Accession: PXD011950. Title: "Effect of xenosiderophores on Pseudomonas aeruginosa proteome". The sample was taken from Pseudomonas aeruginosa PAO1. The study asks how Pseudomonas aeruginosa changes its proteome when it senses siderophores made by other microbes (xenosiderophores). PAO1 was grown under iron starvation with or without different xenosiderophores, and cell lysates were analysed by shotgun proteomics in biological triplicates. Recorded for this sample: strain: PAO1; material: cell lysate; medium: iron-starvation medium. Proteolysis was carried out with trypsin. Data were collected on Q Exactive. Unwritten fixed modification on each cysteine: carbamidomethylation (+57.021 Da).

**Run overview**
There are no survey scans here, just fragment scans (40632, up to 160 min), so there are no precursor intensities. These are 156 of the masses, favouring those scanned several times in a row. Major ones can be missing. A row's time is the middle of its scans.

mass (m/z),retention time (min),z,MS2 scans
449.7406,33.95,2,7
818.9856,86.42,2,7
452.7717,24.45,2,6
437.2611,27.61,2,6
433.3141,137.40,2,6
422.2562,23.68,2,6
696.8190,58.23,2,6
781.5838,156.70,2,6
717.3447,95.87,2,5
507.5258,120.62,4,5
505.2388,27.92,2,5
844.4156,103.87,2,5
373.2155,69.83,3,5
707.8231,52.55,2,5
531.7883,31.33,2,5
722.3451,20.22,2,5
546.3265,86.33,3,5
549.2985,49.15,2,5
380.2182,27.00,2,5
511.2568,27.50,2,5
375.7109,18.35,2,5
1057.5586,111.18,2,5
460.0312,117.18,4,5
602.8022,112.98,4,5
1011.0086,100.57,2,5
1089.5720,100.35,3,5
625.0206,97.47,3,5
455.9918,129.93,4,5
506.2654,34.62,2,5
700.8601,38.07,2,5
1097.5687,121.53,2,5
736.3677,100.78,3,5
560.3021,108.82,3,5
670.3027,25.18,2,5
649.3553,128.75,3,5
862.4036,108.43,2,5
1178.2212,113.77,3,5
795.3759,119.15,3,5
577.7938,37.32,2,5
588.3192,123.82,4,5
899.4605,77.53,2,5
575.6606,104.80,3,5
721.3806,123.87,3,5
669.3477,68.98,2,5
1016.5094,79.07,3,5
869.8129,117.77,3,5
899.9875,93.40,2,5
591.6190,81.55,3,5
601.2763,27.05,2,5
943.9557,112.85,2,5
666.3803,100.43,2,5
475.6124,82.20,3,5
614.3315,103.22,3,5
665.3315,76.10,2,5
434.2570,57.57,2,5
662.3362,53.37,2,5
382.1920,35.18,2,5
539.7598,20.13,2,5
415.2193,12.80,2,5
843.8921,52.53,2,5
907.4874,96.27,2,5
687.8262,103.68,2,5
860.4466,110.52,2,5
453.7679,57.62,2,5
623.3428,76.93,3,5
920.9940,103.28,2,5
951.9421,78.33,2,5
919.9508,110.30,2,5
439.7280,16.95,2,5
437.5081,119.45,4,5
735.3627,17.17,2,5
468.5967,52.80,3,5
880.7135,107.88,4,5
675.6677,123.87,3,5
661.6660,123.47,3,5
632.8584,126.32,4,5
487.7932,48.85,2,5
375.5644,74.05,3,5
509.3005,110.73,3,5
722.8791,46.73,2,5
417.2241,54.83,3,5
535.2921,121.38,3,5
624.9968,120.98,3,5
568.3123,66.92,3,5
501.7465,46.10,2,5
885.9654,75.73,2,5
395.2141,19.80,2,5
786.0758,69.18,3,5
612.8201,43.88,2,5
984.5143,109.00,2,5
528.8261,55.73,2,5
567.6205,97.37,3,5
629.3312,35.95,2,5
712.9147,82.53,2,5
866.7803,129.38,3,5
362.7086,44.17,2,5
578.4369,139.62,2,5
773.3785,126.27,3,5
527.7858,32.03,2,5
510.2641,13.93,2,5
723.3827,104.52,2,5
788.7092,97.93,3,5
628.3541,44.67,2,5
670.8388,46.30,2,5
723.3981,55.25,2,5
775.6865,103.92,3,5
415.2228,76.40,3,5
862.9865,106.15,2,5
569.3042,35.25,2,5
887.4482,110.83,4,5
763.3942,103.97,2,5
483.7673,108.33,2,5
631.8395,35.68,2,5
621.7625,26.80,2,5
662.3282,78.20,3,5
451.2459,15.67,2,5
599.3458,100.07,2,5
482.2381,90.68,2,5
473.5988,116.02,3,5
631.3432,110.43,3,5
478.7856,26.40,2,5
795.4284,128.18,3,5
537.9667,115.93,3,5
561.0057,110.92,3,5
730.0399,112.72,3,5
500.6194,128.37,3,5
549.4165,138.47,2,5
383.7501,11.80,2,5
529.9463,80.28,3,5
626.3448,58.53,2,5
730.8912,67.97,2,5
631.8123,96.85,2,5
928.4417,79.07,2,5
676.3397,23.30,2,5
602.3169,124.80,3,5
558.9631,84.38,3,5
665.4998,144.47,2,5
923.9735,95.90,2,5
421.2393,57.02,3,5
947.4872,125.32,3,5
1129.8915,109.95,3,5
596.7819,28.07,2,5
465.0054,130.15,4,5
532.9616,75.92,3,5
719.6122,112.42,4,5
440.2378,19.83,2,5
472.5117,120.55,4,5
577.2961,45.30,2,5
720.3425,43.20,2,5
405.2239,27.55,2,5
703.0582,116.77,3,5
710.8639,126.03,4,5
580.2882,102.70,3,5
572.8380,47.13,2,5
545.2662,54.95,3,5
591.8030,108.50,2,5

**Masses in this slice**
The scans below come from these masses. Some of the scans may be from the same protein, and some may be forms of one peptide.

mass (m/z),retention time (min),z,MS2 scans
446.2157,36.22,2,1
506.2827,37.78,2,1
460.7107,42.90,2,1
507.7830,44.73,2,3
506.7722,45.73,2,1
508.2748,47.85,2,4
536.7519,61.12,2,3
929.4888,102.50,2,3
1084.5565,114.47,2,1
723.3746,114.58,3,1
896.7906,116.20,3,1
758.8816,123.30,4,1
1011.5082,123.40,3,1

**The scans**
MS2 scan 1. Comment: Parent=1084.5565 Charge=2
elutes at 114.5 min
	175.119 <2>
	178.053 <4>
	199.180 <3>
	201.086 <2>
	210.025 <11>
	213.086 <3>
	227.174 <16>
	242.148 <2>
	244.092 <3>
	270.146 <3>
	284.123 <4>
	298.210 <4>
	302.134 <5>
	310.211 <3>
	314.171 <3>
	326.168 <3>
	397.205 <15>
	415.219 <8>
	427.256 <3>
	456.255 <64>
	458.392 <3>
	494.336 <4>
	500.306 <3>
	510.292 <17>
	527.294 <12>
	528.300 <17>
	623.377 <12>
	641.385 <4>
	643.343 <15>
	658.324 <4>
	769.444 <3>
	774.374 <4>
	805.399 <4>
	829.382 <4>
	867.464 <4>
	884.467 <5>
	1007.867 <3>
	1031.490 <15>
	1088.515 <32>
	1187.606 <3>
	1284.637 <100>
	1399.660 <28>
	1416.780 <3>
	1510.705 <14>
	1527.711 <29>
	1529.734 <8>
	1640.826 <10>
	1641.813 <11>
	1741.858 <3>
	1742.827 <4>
Possible peptides:
* ILAETIQDPVGPEFMAPPSR | 99%
Ion assignments:
175.119,y1
199.180,a2
201.086,int. AE
213.086,int. DP
227.174,b2
242.148,int. IQ
244.092,int. QD
284.123,int. GPE
298.210,b3
302.134,int. AET
314.171,int. LAE
415.219,int. LAET
427.256,b4
456.255,y4
500.306,a5
510.292,b5-H2O
527.294,y5
528.300,b5
623.377,b6-H2O
641.385,b6
658.324,y6
769.444,b7
805.399,y7
884.467,b8
1031.490,y9
1088.515,y10
1187.606,y11
1284.637,y12
1399.660,y13
1510.705,y14-NH3
1527.711,y14
1640.826,y15
1641.813,b15
1741.858,y16

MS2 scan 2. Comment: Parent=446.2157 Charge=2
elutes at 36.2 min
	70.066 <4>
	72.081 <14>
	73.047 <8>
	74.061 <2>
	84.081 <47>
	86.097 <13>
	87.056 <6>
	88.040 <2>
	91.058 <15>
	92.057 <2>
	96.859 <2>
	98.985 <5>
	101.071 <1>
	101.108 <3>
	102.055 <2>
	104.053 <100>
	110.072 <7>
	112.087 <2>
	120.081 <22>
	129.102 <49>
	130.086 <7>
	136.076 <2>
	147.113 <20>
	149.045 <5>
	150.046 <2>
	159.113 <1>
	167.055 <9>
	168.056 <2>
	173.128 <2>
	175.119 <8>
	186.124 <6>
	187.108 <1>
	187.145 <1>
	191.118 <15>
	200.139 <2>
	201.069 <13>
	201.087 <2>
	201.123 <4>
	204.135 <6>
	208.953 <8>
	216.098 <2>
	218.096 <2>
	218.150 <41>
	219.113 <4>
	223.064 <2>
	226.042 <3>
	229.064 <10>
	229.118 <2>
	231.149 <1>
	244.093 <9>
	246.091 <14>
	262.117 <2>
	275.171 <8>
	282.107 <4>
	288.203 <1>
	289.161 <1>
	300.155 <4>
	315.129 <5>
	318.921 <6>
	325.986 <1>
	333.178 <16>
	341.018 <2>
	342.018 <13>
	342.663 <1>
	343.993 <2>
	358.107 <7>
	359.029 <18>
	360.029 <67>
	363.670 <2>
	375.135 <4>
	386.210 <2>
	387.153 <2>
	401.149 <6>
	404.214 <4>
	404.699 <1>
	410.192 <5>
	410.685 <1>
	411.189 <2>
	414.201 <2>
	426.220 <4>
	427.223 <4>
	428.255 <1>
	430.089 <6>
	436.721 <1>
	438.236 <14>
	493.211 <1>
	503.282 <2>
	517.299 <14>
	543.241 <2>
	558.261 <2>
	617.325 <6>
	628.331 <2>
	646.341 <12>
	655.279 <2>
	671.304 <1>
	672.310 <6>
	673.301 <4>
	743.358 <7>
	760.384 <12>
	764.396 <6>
Possible peptides:
* MNEALDAK | 99%
Ion assignments:
84.081,immonium K-NH3
86.097,immonium L/I
87.056,immonium N
88.040,immonium D
101.108,immonium K
102.055,immonium E
104.053,immonium M
129.102,y1-H2O
130.086,y1-NH3
147.113,y1
200.139,y2-H2O
201.123,y2-NH3
218.096,a2
218.150,y2
229.064,b2-NH3
246.091,b2
300.155,int. ALD
315.129,int. NEA
333.178,y3
358.107,b3-NH3
375.135,b3
428.255,y4-H2O
517.299,y5
628.331,y6-H2O
646.341,y6
743.358,y7-NH3
760.384,y7
Probably co-isolated: KFNVEAGK/2 at m/z 446.75, with y2 204.135, y3 275.171, y4 404.214, y5 503.282, y6 617.325, y7 764.396

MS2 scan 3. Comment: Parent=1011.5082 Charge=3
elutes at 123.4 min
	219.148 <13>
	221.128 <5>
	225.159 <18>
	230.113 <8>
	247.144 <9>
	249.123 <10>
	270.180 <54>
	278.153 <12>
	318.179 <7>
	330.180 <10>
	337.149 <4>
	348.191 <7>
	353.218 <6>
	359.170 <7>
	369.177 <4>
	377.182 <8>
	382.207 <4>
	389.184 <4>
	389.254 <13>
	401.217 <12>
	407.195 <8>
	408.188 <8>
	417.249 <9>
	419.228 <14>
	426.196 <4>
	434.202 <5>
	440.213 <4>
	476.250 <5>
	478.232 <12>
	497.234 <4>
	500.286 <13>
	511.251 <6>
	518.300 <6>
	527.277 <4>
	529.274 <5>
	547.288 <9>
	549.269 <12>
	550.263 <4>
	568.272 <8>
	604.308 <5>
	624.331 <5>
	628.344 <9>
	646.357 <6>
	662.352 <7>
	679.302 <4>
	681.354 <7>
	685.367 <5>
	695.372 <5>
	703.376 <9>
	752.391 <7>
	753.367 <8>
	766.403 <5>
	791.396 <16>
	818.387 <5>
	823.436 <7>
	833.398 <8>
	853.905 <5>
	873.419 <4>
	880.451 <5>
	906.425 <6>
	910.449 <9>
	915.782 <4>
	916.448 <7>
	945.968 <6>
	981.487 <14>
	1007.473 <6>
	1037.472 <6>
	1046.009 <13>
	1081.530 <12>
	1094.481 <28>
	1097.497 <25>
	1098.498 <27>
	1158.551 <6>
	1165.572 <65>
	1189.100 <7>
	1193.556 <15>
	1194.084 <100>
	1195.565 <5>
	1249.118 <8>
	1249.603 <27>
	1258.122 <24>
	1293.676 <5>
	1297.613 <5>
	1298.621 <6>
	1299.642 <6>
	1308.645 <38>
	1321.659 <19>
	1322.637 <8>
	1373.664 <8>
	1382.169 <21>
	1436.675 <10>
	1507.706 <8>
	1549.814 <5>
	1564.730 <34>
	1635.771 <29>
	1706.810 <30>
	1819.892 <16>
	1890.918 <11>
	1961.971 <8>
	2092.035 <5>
Possible peptides:
* VAVFTQGPAAEAALAAGADKVGMDELAAEMK | 99%
Ion assignments:
219.148,int. VF-CO
221.128,int. FT-CO
230.113,int. TQ
247.144,int. VF
249.123,int. FT
270.180,b3
278.153,y2
318.179,int. AVF
330.180,int. VFT-H2O
348.191,int. VFT
359.170,int. FTQ-H2O
369.177,int. PAAE
377.182,int. FTQ
389.184,y3-H2O
389.254,a4
407.195,y3
417.249,b4
419.228,int. AVFT
434.202,int. FTQG
440.213,int. PAAEA
476.250,int. VFTQ
478.232,y4
500.286,b5-H2O
511.251,int. PAAEAA
518.300,b5
549.269,y5
628.344,b6-H2O
646.357,b6
662.352,y6
685.367,b7-H2O
703.376,b7
791.396,y7
818.387,y16²⁺
853.905,y17²⁺
906.425,y8
910.449,y18²⁺
945.968,y19²⁺
981.487,y20²⁺
1037.472,y9
1046.009,y21²⁺
1081.530,y22²⁺
1094.481,y10
1165.572,y24²⁺
1193.556,y11
1194.084,y25²⁺
1249.118,y26-H2O²⁺
1249.603,y26-NH3²⁺
1258.122,y26²⁺
1299.642,y27-H2O²⁺
1308.645,y27²⁺
1321.659,y12
1373.664,y28-NH3²⁺
1382.169,y28²⁺
1436.675,y13
1507.706,y14
1564.730,y15
1635.771,y16
1706.810,y17
1819.892,y18
1890.918,y19
1961.971,y20

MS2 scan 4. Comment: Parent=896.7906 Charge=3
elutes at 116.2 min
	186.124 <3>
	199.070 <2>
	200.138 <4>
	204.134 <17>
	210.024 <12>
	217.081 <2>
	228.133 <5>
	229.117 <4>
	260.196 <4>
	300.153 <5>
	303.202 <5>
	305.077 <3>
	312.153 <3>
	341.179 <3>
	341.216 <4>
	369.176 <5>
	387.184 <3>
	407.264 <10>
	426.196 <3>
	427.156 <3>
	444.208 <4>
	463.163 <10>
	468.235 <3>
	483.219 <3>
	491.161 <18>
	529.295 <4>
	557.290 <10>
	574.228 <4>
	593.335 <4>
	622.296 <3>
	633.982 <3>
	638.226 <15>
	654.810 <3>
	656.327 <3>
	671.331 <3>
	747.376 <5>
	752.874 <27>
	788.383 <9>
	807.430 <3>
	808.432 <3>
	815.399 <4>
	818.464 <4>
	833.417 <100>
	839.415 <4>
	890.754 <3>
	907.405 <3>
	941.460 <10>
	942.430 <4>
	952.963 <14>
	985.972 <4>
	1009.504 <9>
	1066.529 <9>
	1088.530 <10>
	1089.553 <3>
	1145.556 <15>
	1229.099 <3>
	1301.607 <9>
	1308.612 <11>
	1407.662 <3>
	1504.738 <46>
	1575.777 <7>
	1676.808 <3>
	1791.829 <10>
Possible peptides:
* AVESGINLIDTAPVYGFGHSEEVVGK | 99%
Ion assignments:
186.124,y2-H2O
199.070,int. ES-H2O
200.138,int. IN-CO
204.134,y2
217.081,int. ES
228.133,int. IN
229.117,int. VE
300.153,b3
303.202,y3
341.216,int. INL
369.176,b4-H2O
387.184,b4
426.196,b5-H2O
444.208,b5
529.295,a6
557.290,b6
654.810,y12²⁺
671.331,b7
747.376,y7
752.874,y14²⁺
788.383,y15²⁺
941.460,y9
952.963,y18²⁺
1009.504,y19²⁺
1066.529,y20²⁺
1088.530,y10
1145.556,y11
1308.612,y12
1407.662,y13
1504.738,y14
1575.777,y15
1676.808,y16
1791.829,y17

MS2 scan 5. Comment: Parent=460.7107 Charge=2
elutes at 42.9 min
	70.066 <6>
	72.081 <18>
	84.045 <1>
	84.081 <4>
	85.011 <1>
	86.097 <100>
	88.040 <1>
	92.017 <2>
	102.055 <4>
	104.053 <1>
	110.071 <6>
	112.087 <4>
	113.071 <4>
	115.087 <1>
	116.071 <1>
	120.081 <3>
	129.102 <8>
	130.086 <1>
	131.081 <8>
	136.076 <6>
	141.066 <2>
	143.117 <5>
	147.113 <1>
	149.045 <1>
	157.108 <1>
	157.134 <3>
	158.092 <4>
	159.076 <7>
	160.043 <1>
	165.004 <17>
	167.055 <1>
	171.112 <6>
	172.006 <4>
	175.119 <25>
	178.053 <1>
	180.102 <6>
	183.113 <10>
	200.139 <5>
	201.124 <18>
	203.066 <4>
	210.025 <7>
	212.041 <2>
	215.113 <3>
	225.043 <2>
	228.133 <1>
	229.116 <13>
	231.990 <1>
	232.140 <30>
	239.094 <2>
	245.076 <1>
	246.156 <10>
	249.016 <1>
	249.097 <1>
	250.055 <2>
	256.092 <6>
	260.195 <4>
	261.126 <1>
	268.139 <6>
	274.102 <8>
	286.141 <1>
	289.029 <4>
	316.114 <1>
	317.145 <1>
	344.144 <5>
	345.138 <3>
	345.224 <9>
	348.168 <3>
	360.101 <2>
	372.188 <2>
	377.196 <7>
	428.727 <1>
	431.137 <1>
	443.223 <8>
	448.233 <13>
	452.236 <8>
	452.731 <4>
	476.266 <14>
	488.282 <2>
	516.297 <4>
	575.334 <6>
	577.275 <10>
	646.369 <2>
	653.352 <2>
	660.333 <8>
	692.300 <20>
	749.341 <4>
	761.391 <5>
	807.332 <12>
Possible peptides:
* LDDEAMAR | 99%
Ion assignments:
84.045,immonium E-H2O
86.097,immonium L/I
88.040,immonium D
102.055,immonium E
104.053,immonium M
112.087,immonium R-NH3
157.108,y1-H2O
158.092,y1-NH3
175.119,y1
201.124,a2
229.116,b2
245.076,int. DE
246.156,y2
316.114,int. DEA
344.144,b3
360.101,int. DDE
377.196,y3
448.233,y4
577.275,y5
692.300,y6
807.332,y7
Probably co-isolated: ASDAVMVAR/2 at m/z 460.24, with b2 159.076, b3 274.102, b4 345.138, y3 345.224, y4 476.266, y5 575.334, y6 646.369, y7 761.391

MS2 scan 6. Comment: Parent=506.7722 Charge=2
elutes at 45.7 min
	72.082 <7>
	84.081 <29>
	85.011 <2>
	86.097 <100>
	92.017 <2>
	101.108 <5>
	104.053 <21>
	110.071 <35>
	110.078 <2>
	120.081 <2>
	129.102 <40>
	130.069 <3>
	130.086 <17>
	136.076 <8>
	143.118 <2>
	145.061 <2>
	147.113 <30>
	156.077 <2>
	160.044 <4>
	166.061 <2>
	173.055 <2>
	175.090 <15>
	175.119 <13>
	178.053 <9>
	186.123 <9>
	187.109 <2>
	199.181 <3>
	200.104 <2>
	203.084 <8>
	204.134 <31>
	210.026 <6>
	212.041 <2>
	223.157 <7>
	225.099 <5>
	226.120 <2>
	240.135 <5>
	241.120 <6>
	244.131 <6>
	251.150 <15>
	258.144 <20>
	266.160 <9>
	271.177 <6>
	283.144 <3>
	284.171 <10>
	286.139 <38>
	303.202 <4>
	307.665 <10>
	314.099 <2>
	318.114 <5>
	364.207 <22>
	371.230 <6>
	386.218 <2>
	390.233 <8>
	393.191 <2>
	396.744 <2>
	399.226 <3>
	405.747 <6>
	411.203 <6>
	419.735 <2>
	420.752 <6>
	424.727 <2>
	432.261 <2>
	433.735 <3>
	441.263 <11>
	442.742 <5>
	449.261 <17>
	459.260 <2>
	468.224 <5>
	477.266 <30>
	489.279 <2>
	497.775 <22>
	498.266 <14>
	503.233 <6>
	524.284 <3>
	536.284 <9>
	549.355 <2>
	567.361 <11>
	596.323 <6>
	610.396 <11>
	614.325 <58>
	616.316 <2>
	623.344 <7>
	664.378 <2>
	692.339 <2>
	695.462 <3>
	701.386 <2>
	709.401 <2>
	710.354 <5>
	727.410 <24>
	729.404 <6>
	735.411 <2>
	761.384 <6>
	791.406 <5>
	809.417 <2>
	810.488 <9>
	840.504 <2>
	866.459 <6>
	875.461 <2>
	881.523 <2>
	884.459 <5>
Possible peptides:
* N[Deamidated]GIIHSSVGK | 99%
Ion assignments:
72.082,immonium V
84.081,immonium K-NH3
86.097,immonium L/I
101.108,immonium K
110.071,immonium H
129.102,y1-H2O
130.086,y1-NH3
145.061,a2
147.113,y1
173.055,b2
186.123,y2-H2O
187.109,y2-NH3
204.134,y2
223.157,int. IH-CO
225.099,int. HS
226.120,int. SVG-H2O
244.131,int. SVG
251.150,int. IH
258.144,a3
286.139,b3
303.202,y3
307.665,y6²⁺
364.207,y7²⁺
371.230,a4
390.233,y4
399.226,b4
420.752,y8²⁺
449.261,y9²⁺
459.260,y5-H2O
477.266,y5
497.775,parent-H2O²⁺
498.266,parent-NH3²⁺
536.284,b5
596.323,y6-H2O
614.325,y6
692.339,b7-H2O
709.401,y7-H2O
710.354,b7
727.410,y7
791.406,b8-H2O
809.417,b8
840.504,y8

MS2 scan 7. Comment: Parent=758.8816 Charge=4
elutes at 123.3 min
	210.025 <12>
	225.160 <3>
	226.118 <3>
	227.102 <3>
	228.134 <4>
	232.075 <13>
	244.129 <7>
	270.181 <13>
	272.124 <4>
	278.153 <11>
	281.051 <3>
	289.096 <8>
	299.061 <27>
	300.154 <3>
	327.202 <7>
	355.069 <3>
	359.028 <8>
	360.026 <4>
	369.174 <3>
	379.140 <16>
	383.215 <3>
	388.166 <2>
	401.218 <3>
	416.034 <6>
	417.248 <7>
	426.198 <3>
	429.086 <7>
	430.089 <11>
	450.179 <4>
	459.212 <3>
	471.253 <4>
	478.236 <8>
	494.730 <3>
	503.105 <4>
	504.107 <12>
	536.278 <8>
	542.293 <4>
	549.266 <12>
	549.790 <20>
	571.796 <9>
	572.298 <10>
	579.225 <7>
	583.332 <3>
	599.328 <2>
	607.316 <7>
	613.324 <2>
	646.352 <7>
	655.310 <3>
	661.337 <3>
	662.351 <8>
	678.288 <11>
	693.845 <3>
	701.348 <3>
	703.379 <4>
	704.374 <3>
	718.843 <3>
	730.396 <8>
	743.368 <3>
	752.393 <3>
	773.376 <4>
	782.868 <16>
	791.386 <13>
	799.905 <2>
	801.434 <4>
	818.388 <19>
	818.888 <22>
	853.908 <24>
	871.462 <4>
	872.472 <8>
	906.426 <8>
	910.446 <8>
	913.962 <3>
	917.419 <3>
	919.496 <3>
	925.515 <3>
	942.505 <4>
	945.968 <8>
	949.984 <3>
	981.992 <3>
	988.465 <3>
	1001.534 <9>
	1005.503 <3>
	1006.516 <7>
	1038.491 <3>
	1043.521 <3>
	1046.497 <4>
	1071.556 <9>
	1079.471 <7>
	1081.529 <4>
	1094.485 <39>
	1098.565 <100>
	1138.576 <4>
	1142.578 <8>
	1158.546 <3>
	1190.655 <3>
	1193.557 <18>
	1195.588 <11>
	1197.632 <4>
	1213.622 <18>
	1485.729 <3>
The same neutral mass as scan 3, in a different charge state and at about the same time. The peaks in common include scan 3's y8, y10, y11, y16²⁺, y17²⁺, y18²⁺, y19²⁺ and y22²⁺.
Possible peptides:
* VAVFTQGPAAEAALAAGADKVGMDELAAEMK | 99%
Ion assignments:
226.118,int. GPA
270.181,b3
272.124,int. AAE
278.153,y2
327.202,int. AALA
369.174,int. PAAE
417.248,b4
478.236,y4
549.266,y5
646.352,b6
661.337,y12²⁺
662.351,y6
703.379,b7
718.843,y13²⁺
773.376,y7-H2O
782.868,y15²⁺
791.386,y7
818.388,y16²⁺
818.888,y16²⁺ iso1
853.908,y17²⁺
871.462,b9
906.426,y8
910.446,y18²⁺
942.505,b10
945.968,y19²⁺
1071.556,b11
1081.529,y22²⁺
1094.485,y10
1142.578,b12
1193.557,y11
1195.588,b13-H2O
1213.622,b13

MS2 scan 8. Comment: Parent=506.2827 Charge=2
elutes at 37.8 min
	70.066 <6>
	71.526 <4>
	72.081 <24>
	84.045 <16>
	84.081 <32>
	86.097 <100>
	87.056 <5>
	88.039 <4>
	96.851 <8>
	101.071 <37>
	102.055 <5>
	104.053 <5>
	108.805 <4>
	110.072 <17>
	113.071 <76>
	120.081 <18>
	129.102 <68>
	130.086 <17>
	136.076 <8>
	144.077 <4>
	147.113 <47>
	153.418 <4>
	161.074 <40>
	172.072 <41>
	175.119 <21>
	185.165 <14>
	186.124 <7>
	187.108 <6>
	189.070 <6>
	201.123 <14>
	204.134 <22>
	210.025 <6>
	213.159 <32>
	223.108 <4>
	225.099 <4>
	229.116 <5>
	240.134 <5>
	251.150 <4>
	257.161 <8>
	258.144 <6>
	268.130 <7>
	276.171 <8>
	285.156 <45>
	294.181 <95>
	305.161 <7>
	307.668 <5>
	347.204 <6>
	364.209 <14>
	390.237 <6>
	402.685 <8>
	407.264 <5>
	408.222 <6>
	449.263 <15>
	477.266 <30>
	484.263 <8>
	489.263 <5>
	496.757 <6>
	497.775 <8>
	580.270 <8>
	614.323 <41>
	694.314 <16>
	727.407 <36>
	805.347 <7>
Compared with scan 6, this peptide measures about 0.98 Da lighter. Shared peaks include that scan's y2, y4, y5, y6, y6²⁺, y7, y7²⁺ and y9²⁺. Shifted by that mass: that scan's b2 to 172.072, b3 to 285.156.
Possible peptides:
* NGIIHSSVGK | 99%
Ion assignments:
72.081,immonium V
84.081,immonium K-NH3
86.097,immonium L/I
87.056,a1
110.072,immonium H
129.102,y1-H2O
130.086,y1-NH3
144.077,a2
147.113,y1
172.072,b2
186.124,y2-H2O
187.108,y2-NH3
204.134,y2
225.099,int. HS
251.150,int. IH
257.161,a3
268.130,b3-NH3
285.156,b3
307.668,y6²⁺
364.209,y7²⁺
390.237,y4
449.263,y9²⁺
477.266,y5
497.775,parent-NH3²⁺
614.323,y6
727.407,y7

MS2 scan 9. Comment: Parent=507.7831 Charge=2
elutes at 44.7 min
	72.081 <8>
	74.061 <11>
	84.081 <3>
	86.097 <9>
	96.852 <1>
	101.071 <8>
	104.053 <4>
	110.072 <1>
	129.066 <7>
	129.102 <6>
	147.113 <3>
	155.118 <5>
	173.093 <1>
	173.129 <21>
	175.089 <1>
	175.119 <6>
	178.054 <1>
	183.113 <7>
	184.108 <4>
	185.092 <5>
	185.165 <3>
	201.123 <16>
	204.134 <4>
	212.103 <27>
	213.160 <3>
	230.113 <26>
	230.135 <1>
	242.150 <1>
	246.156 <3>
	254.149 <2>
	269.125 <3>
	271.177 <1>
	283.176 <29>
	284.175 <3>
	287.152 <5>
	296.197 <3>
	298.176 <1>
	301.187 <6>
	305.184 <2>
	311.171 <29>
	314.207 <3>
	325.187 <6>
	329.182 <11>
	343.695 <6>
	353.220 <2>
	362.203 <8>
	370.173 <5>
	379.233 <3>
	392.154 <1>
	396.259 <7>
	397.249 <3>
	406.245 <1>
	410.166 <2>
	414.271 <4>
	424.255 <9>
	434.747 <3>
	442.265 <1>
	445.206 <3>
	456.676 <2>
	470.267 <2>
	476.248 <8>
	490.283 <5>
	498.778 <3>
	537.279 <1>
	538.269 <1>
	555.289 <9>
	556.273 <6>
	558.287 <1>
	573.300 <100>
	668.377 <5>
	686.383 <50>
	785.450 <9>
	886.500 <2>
Possible peptides:
* GATVLPNGTGK | 99%
Ion assignments:
72.081,immonium V
74.061,immonium T
84.081,immonium K-NH3
86.097,immonium L/I
101.071,a2
129.066,b2
129.102,y1-H2O
147.113,y1
173.093,int. AT
173.129,int. TV-CO
183.113,int. TV-H2O
185.165,int. VL-CO
201.123,int. TV
204.134,y2
212.103,b3-H2O
213.160,int. VL
230.113,b3
269.125,int. PNG
287.152,y6²⁺
296.197,int. TVL-H2O
301.187,a4
305.184,y3
311.171,b4-H2O
314.207,int. TVL
325.187,int. LPN
329.182,b4
343.695,y7²⁺
362.203,y4
370.173,int. PNGT
414.271,a5
424.255,b5-H2O
434.747,y9-H2O²⁺
442.265,b5
470.267,y10-H2O²⁺
476.248,y5
498.778,parent-H2O²⁺
555.289,y6-H2O
556.273,y6-NH3
573.300,y6
668.377,y7-H2O
686.383,y7
785.450,y8
886.500,y9

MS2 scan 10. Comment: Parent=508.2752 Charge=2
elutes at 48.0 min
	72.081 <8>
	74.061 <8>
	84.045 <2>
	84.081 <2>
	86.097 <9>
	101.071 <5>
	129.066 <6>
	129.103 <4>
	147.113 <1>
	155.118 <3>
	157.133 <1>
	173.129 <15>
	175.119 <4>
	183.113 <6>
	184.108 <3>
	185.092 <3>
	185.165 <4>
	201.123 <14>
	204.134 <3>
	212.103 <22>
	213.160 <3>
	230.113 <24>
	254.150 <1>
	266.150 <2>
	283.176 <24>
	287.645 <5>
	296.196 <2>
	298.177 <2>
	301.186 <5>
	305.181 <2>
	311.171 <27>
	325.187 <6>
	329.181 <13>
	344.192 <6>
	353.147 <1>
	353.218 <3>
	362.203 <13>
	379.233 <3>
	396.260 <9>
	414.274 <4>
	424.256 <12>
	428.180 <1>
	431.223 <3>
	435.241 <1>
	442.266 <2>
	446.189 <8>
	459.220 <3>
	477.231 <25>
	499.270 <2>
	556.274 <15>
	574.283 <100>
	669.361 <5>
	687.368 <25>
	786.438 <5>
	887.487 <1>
Against scan 9, this peptide measures about 0.98 Da heavier. The peaks in common include that scan's b2, b3, b4, b5, y1, y2, y3 and y4. Shifted by that mass, divided by the ion's charge: scan 9's y5 to 477.231, y6 to 574.283, y6²⁺ to 287.645, y7 to 687.368, y8 to 786.438.
Possible peptides:
* GATVLPN[Deamidated]GTGK | 99%
Ion assignments:
72.081,immonium V
74.061,immonium T
84.081,immonium K-NH3
86.097,immonium L/I
101.071,a2
129.066,b2
129.103,y1-H2O
147.113,y1
173.129,int. TV-CO
183.113,int. TV-H2O
185.165,int. VL-CO
201.123,int. TV
204.134,y2
212.103,b3-H2O
213.160,int. VL
230.113,b3
287.645,y6²⁺
301.186,a4
305.181,y3
311.171,b4-H2O
329.181,b4
344.192,y4-H2O
362.203,y4
414.274,a5
424.256,b5-H2O
428.180,int. PN[Deamidated]GTG
435.241,y9-H2O²⁺
442.266,b5
459.220,y5-H2O
477.231,y5
499.270,parent-H2O²⁺
556.274,y6-H2O
574.283,y6
669.361,y7-H2O
687.368,y7
786.438,y8
887.487,y9

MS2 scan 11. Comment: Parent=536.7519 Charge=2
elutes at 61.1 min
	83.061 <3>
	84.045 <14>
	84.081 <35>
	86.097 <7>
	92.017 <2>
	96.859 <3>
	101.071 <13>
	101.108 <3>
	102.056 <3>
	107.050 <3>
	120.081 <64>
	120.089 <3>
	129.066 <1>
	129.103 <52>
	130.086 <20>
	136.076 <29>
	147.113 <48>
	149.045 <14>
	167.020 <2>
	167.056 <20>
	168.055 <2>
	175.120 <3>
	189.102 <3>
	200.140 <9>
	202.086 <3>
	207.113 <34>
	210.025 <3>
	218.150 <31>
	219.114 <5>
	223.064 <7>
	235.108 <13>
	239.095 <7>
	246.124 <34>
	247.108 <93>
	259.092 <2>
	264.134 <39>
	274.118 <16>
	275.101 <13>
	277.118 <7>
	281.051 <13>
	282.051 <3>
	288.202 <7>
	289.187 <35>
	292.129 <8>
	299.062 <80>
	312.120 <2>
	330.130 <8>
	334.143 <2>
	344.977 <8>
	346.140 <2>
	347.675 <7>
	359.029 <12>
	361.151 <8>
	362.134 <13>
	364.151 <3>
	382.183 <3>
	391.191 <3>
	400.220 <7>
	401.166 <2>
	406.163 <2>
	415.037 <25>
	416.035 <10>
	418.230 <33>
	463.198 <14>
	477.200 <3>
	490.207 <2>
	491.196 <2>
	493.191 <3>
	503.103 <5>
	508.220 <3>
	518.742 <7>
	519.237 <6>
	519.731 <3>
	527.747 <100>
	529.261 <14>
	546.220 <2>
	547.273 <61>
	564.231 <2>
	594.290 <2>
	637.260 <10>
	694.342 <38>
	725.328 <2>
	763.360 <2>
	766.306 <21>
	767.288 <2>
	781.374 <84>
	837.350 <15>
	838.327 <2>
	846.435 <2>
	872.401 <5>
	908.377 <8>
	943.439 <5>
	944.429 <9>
Possible peptides:
* QYSFEEAAK | 99%
Ion assignments:
84.045,immonium E-H2O
84.081,immonium K-NH3
101.071,a1
101.108,immonium K
102.056,immonium E
120.081,immonium F
129.103,y1-H2O
130.086,y1-NH3
136.076,immonium Y
147.113,y1
200.140,y2-H2O
207.113,int. SF-CO
218.150,y2
235.108,int. SF
259.092,int. EE
264.134,a2
274.118,b2-H2O
275.101,b2-NH3
277.118,int. FE
289.187,y3
292.129,b2
312.120,int. EEA-H2O
330.130,int. EEA
346.140,int. SFE-H2O
347.675,y6²⁺
361.151,b3-H2O
362.134,b3-NH3
364.151,int. SFE
382.183,y7-H2O²⁺
391.191,y7²⁺
400.220,y4-H2O
401.166,int. EEAA
406.163,int. FEE
418.230,y4
477.200,int. FEEA
493.191,int. SFEE
508.220,b4-H2O
527.747,parent-H2O²⁺
529.261,y5-H2O
547.273,y5
637.260,b5-H2O
694.342,y6
763.360,y7-H2O
766.306,b6-H2O
767.288,b6-NH3
781.374,y7
837.350,b7-H2O
838.327,b7-NH3
908.377,b8-H2O
944.429,y8

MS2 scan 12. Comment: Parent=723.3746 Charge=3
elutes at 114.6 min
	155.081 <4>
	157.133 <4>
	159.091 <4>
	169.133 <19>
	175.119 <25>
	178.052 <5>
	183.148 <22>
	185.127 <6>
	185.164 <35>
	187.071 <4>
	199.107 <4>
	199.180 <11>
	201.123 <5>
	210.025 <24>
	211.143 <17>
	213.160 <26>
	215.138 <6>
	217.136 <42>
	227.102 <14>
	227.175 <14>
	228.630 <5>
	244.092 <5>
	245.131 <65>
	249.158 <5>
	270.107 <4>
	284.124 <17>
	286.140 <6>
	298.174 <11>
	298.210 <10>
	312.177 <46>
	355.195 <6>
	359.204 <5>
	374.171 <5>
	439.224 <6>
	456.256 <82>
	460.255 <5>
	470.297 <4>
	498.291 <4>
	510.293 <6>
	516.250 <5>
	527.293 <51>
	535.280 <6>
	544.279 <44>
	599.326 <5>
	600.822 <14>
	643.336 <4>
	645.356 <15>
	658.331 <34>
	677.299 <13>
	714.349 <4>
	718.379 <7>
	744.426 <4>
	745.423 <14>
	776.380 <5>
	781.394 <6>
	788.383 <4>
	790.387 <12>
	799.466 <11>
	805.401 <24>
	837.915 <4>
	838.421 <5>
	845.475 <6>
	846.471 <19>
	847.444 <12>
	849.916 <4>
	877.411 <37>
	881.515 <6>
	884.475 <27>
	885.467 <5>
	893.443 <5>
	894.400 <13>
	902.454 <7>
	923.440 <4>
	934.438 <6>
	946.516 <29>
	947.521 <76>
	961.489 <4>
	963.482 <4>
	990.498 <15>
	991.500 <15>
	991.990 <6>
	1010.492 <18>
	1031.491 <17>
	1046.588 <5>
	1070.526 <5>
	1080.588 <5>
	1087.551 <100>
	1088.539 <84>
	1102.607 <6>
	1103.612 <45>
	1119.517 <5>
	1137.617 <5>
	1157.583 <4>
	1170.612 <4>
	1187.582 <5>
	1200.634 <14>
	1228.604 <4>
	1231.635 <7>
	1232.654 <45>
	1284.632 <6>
Same neutral mass as scan 1, at another charge and at about the same time. Shared peaks include scan 1's y1, y4, y5, y6, y7, y9, y11 and y12.
Possible peptides:
* ILAETIQDPVGPEFMAPPSR | 99%
Ion assignments:
175.119,y1
199.180,a2
227.175,b2
228.630,y4²⁺
284.124,int. GPE
298.210,b3
359.204,y3
374.171,int. PEF
439.224,y4-NH3
456.256,y4
510.293,b5-H2O
516.250,y9²⁺
527.293,y5
658.331,y6
788.383,y7-NH3
805.401,y7
884.475,b8
934.438,y8
1031.491,y9
1080.588,b10
1137.617,b11
1187.582,y11
1284.632,y12

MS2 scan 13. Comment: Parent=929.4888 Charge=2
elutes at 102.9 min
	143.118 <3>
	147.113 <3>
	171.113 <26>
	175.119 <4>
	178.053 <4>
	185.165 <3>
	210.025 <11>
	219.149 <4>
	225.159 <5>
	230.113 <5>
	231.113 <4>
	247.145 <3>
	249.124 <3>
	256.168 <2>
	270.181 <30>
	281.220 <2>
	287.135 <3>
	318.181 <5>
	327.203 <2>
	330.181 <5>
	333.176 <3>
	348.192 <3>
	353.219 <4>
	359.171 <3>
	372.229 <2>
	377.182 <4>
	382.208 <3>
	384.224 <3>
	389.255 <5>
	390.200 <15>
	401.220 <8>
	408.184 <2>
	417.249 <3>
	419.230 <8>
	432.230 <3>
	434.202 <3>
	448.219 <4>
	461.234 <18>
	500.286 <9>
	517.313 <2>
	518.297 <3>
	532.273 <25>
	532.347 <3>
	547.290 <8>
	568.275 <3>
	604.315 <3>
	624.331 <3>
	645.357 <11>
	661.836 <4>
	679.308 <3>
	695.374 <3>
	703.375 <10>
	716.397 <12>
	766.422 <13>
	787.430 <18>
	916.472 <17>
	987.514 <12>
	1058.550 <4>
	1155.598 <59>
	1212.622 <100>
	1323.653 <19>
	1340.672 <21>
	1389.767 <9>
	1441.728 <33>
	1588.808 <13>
Against scan 7, this peptide measures about 1174.53 Da lighter. Recurring here: that scan's b3, b4 and b7.
Possible peptides:
* VAVFTQGPAAEAALAAGADK | 99%
Ion assignments:
143.118,a2
147.113,y1
171.113,b2
219.149,int. VF-CO
230.113,int. TQ
231.113,int. FT-H2O
247.145,int. VF
249.124,int. FT
256.168,int. AAL
270.181,b3
287.135,int. TQG
318.181,int. AVF
327.203,int. AALA
330.181,int. VFT-H2O
333.176,y3
348.192,int. VFT
359.171,int. FTQ-H2O
377.182,int. FTQ
389.255,a4
390.200,y4
417.249,b4
419.230,int. AVFT
434.202,int. FTQG
461.234,y5
500.286,b5-H2O
518.297,b5
532.273,y6
645.357,y7
661.836,y15-H2O²⁺
703.375,b7
716.397,y8
787.430,y9
916.472,y10
987.514,y11
1058.550,y12
1155.598,y13
1212.622,y14
1323.653,y15-NH3
1340.672,y15
1441.728,y16
1588.808,y17

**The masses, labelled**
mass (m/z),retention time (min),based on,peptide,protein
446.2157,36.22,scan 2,MNEALDAK,lolA
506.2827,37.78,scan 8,NGIIHSSVGK,rplA
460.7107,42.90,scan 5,LDDEAMAR,Probable oxidoreductase (Q9I4K8)
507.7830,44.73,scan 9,GATVLPNGTGK,rplA
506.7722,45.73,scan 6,N[Deamidated]GIIHSSVGK,rplA
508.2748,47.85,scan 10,GATVLPN[Deamidated]GTGK,rplA
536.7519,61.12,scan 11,QYSFEEAAK,rplA
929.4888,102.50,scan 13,VAVFTQGPAAEAALAAGADK,rplA
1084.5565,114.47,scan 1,ILAETIQDPVGPEFMAPPSR,Probable oxidoreductase (Q9I4K8)
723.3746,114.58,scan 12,ILAETIQDPVGPEFMAPPSR,Probable oxidoreductase (Q9I4K8)
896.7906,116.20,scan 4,AVESGINLIDTAPVYGFGHSEEVVGK,Probable oxidoreductase (Q9I4K8)
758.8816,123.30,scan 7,VAVFTQGPAAEAALAAGADKVGMDELAAEMK,rplA
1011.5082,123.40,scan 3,VAVFTQGPAAEAALAAGADKVGMDELAAEMK,rplA

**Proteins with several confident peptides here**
- Scans 1, 4, 5 and 12: 3 peptides of Probable oxidoreductase (PA1127, Q9I4K8). These scans cover residues 45-70, 297-304 and 308-327 of its 329 residues.
- Scans 3, 6, 7, 8, 9, 10, 11 and 13: 5 peptides of Large ribosomal subunit protein uL1 (rplA, Q9HWC6). These scans cover residues 20-28, 61-71, 75-105 and 168-177 of its 231 residues.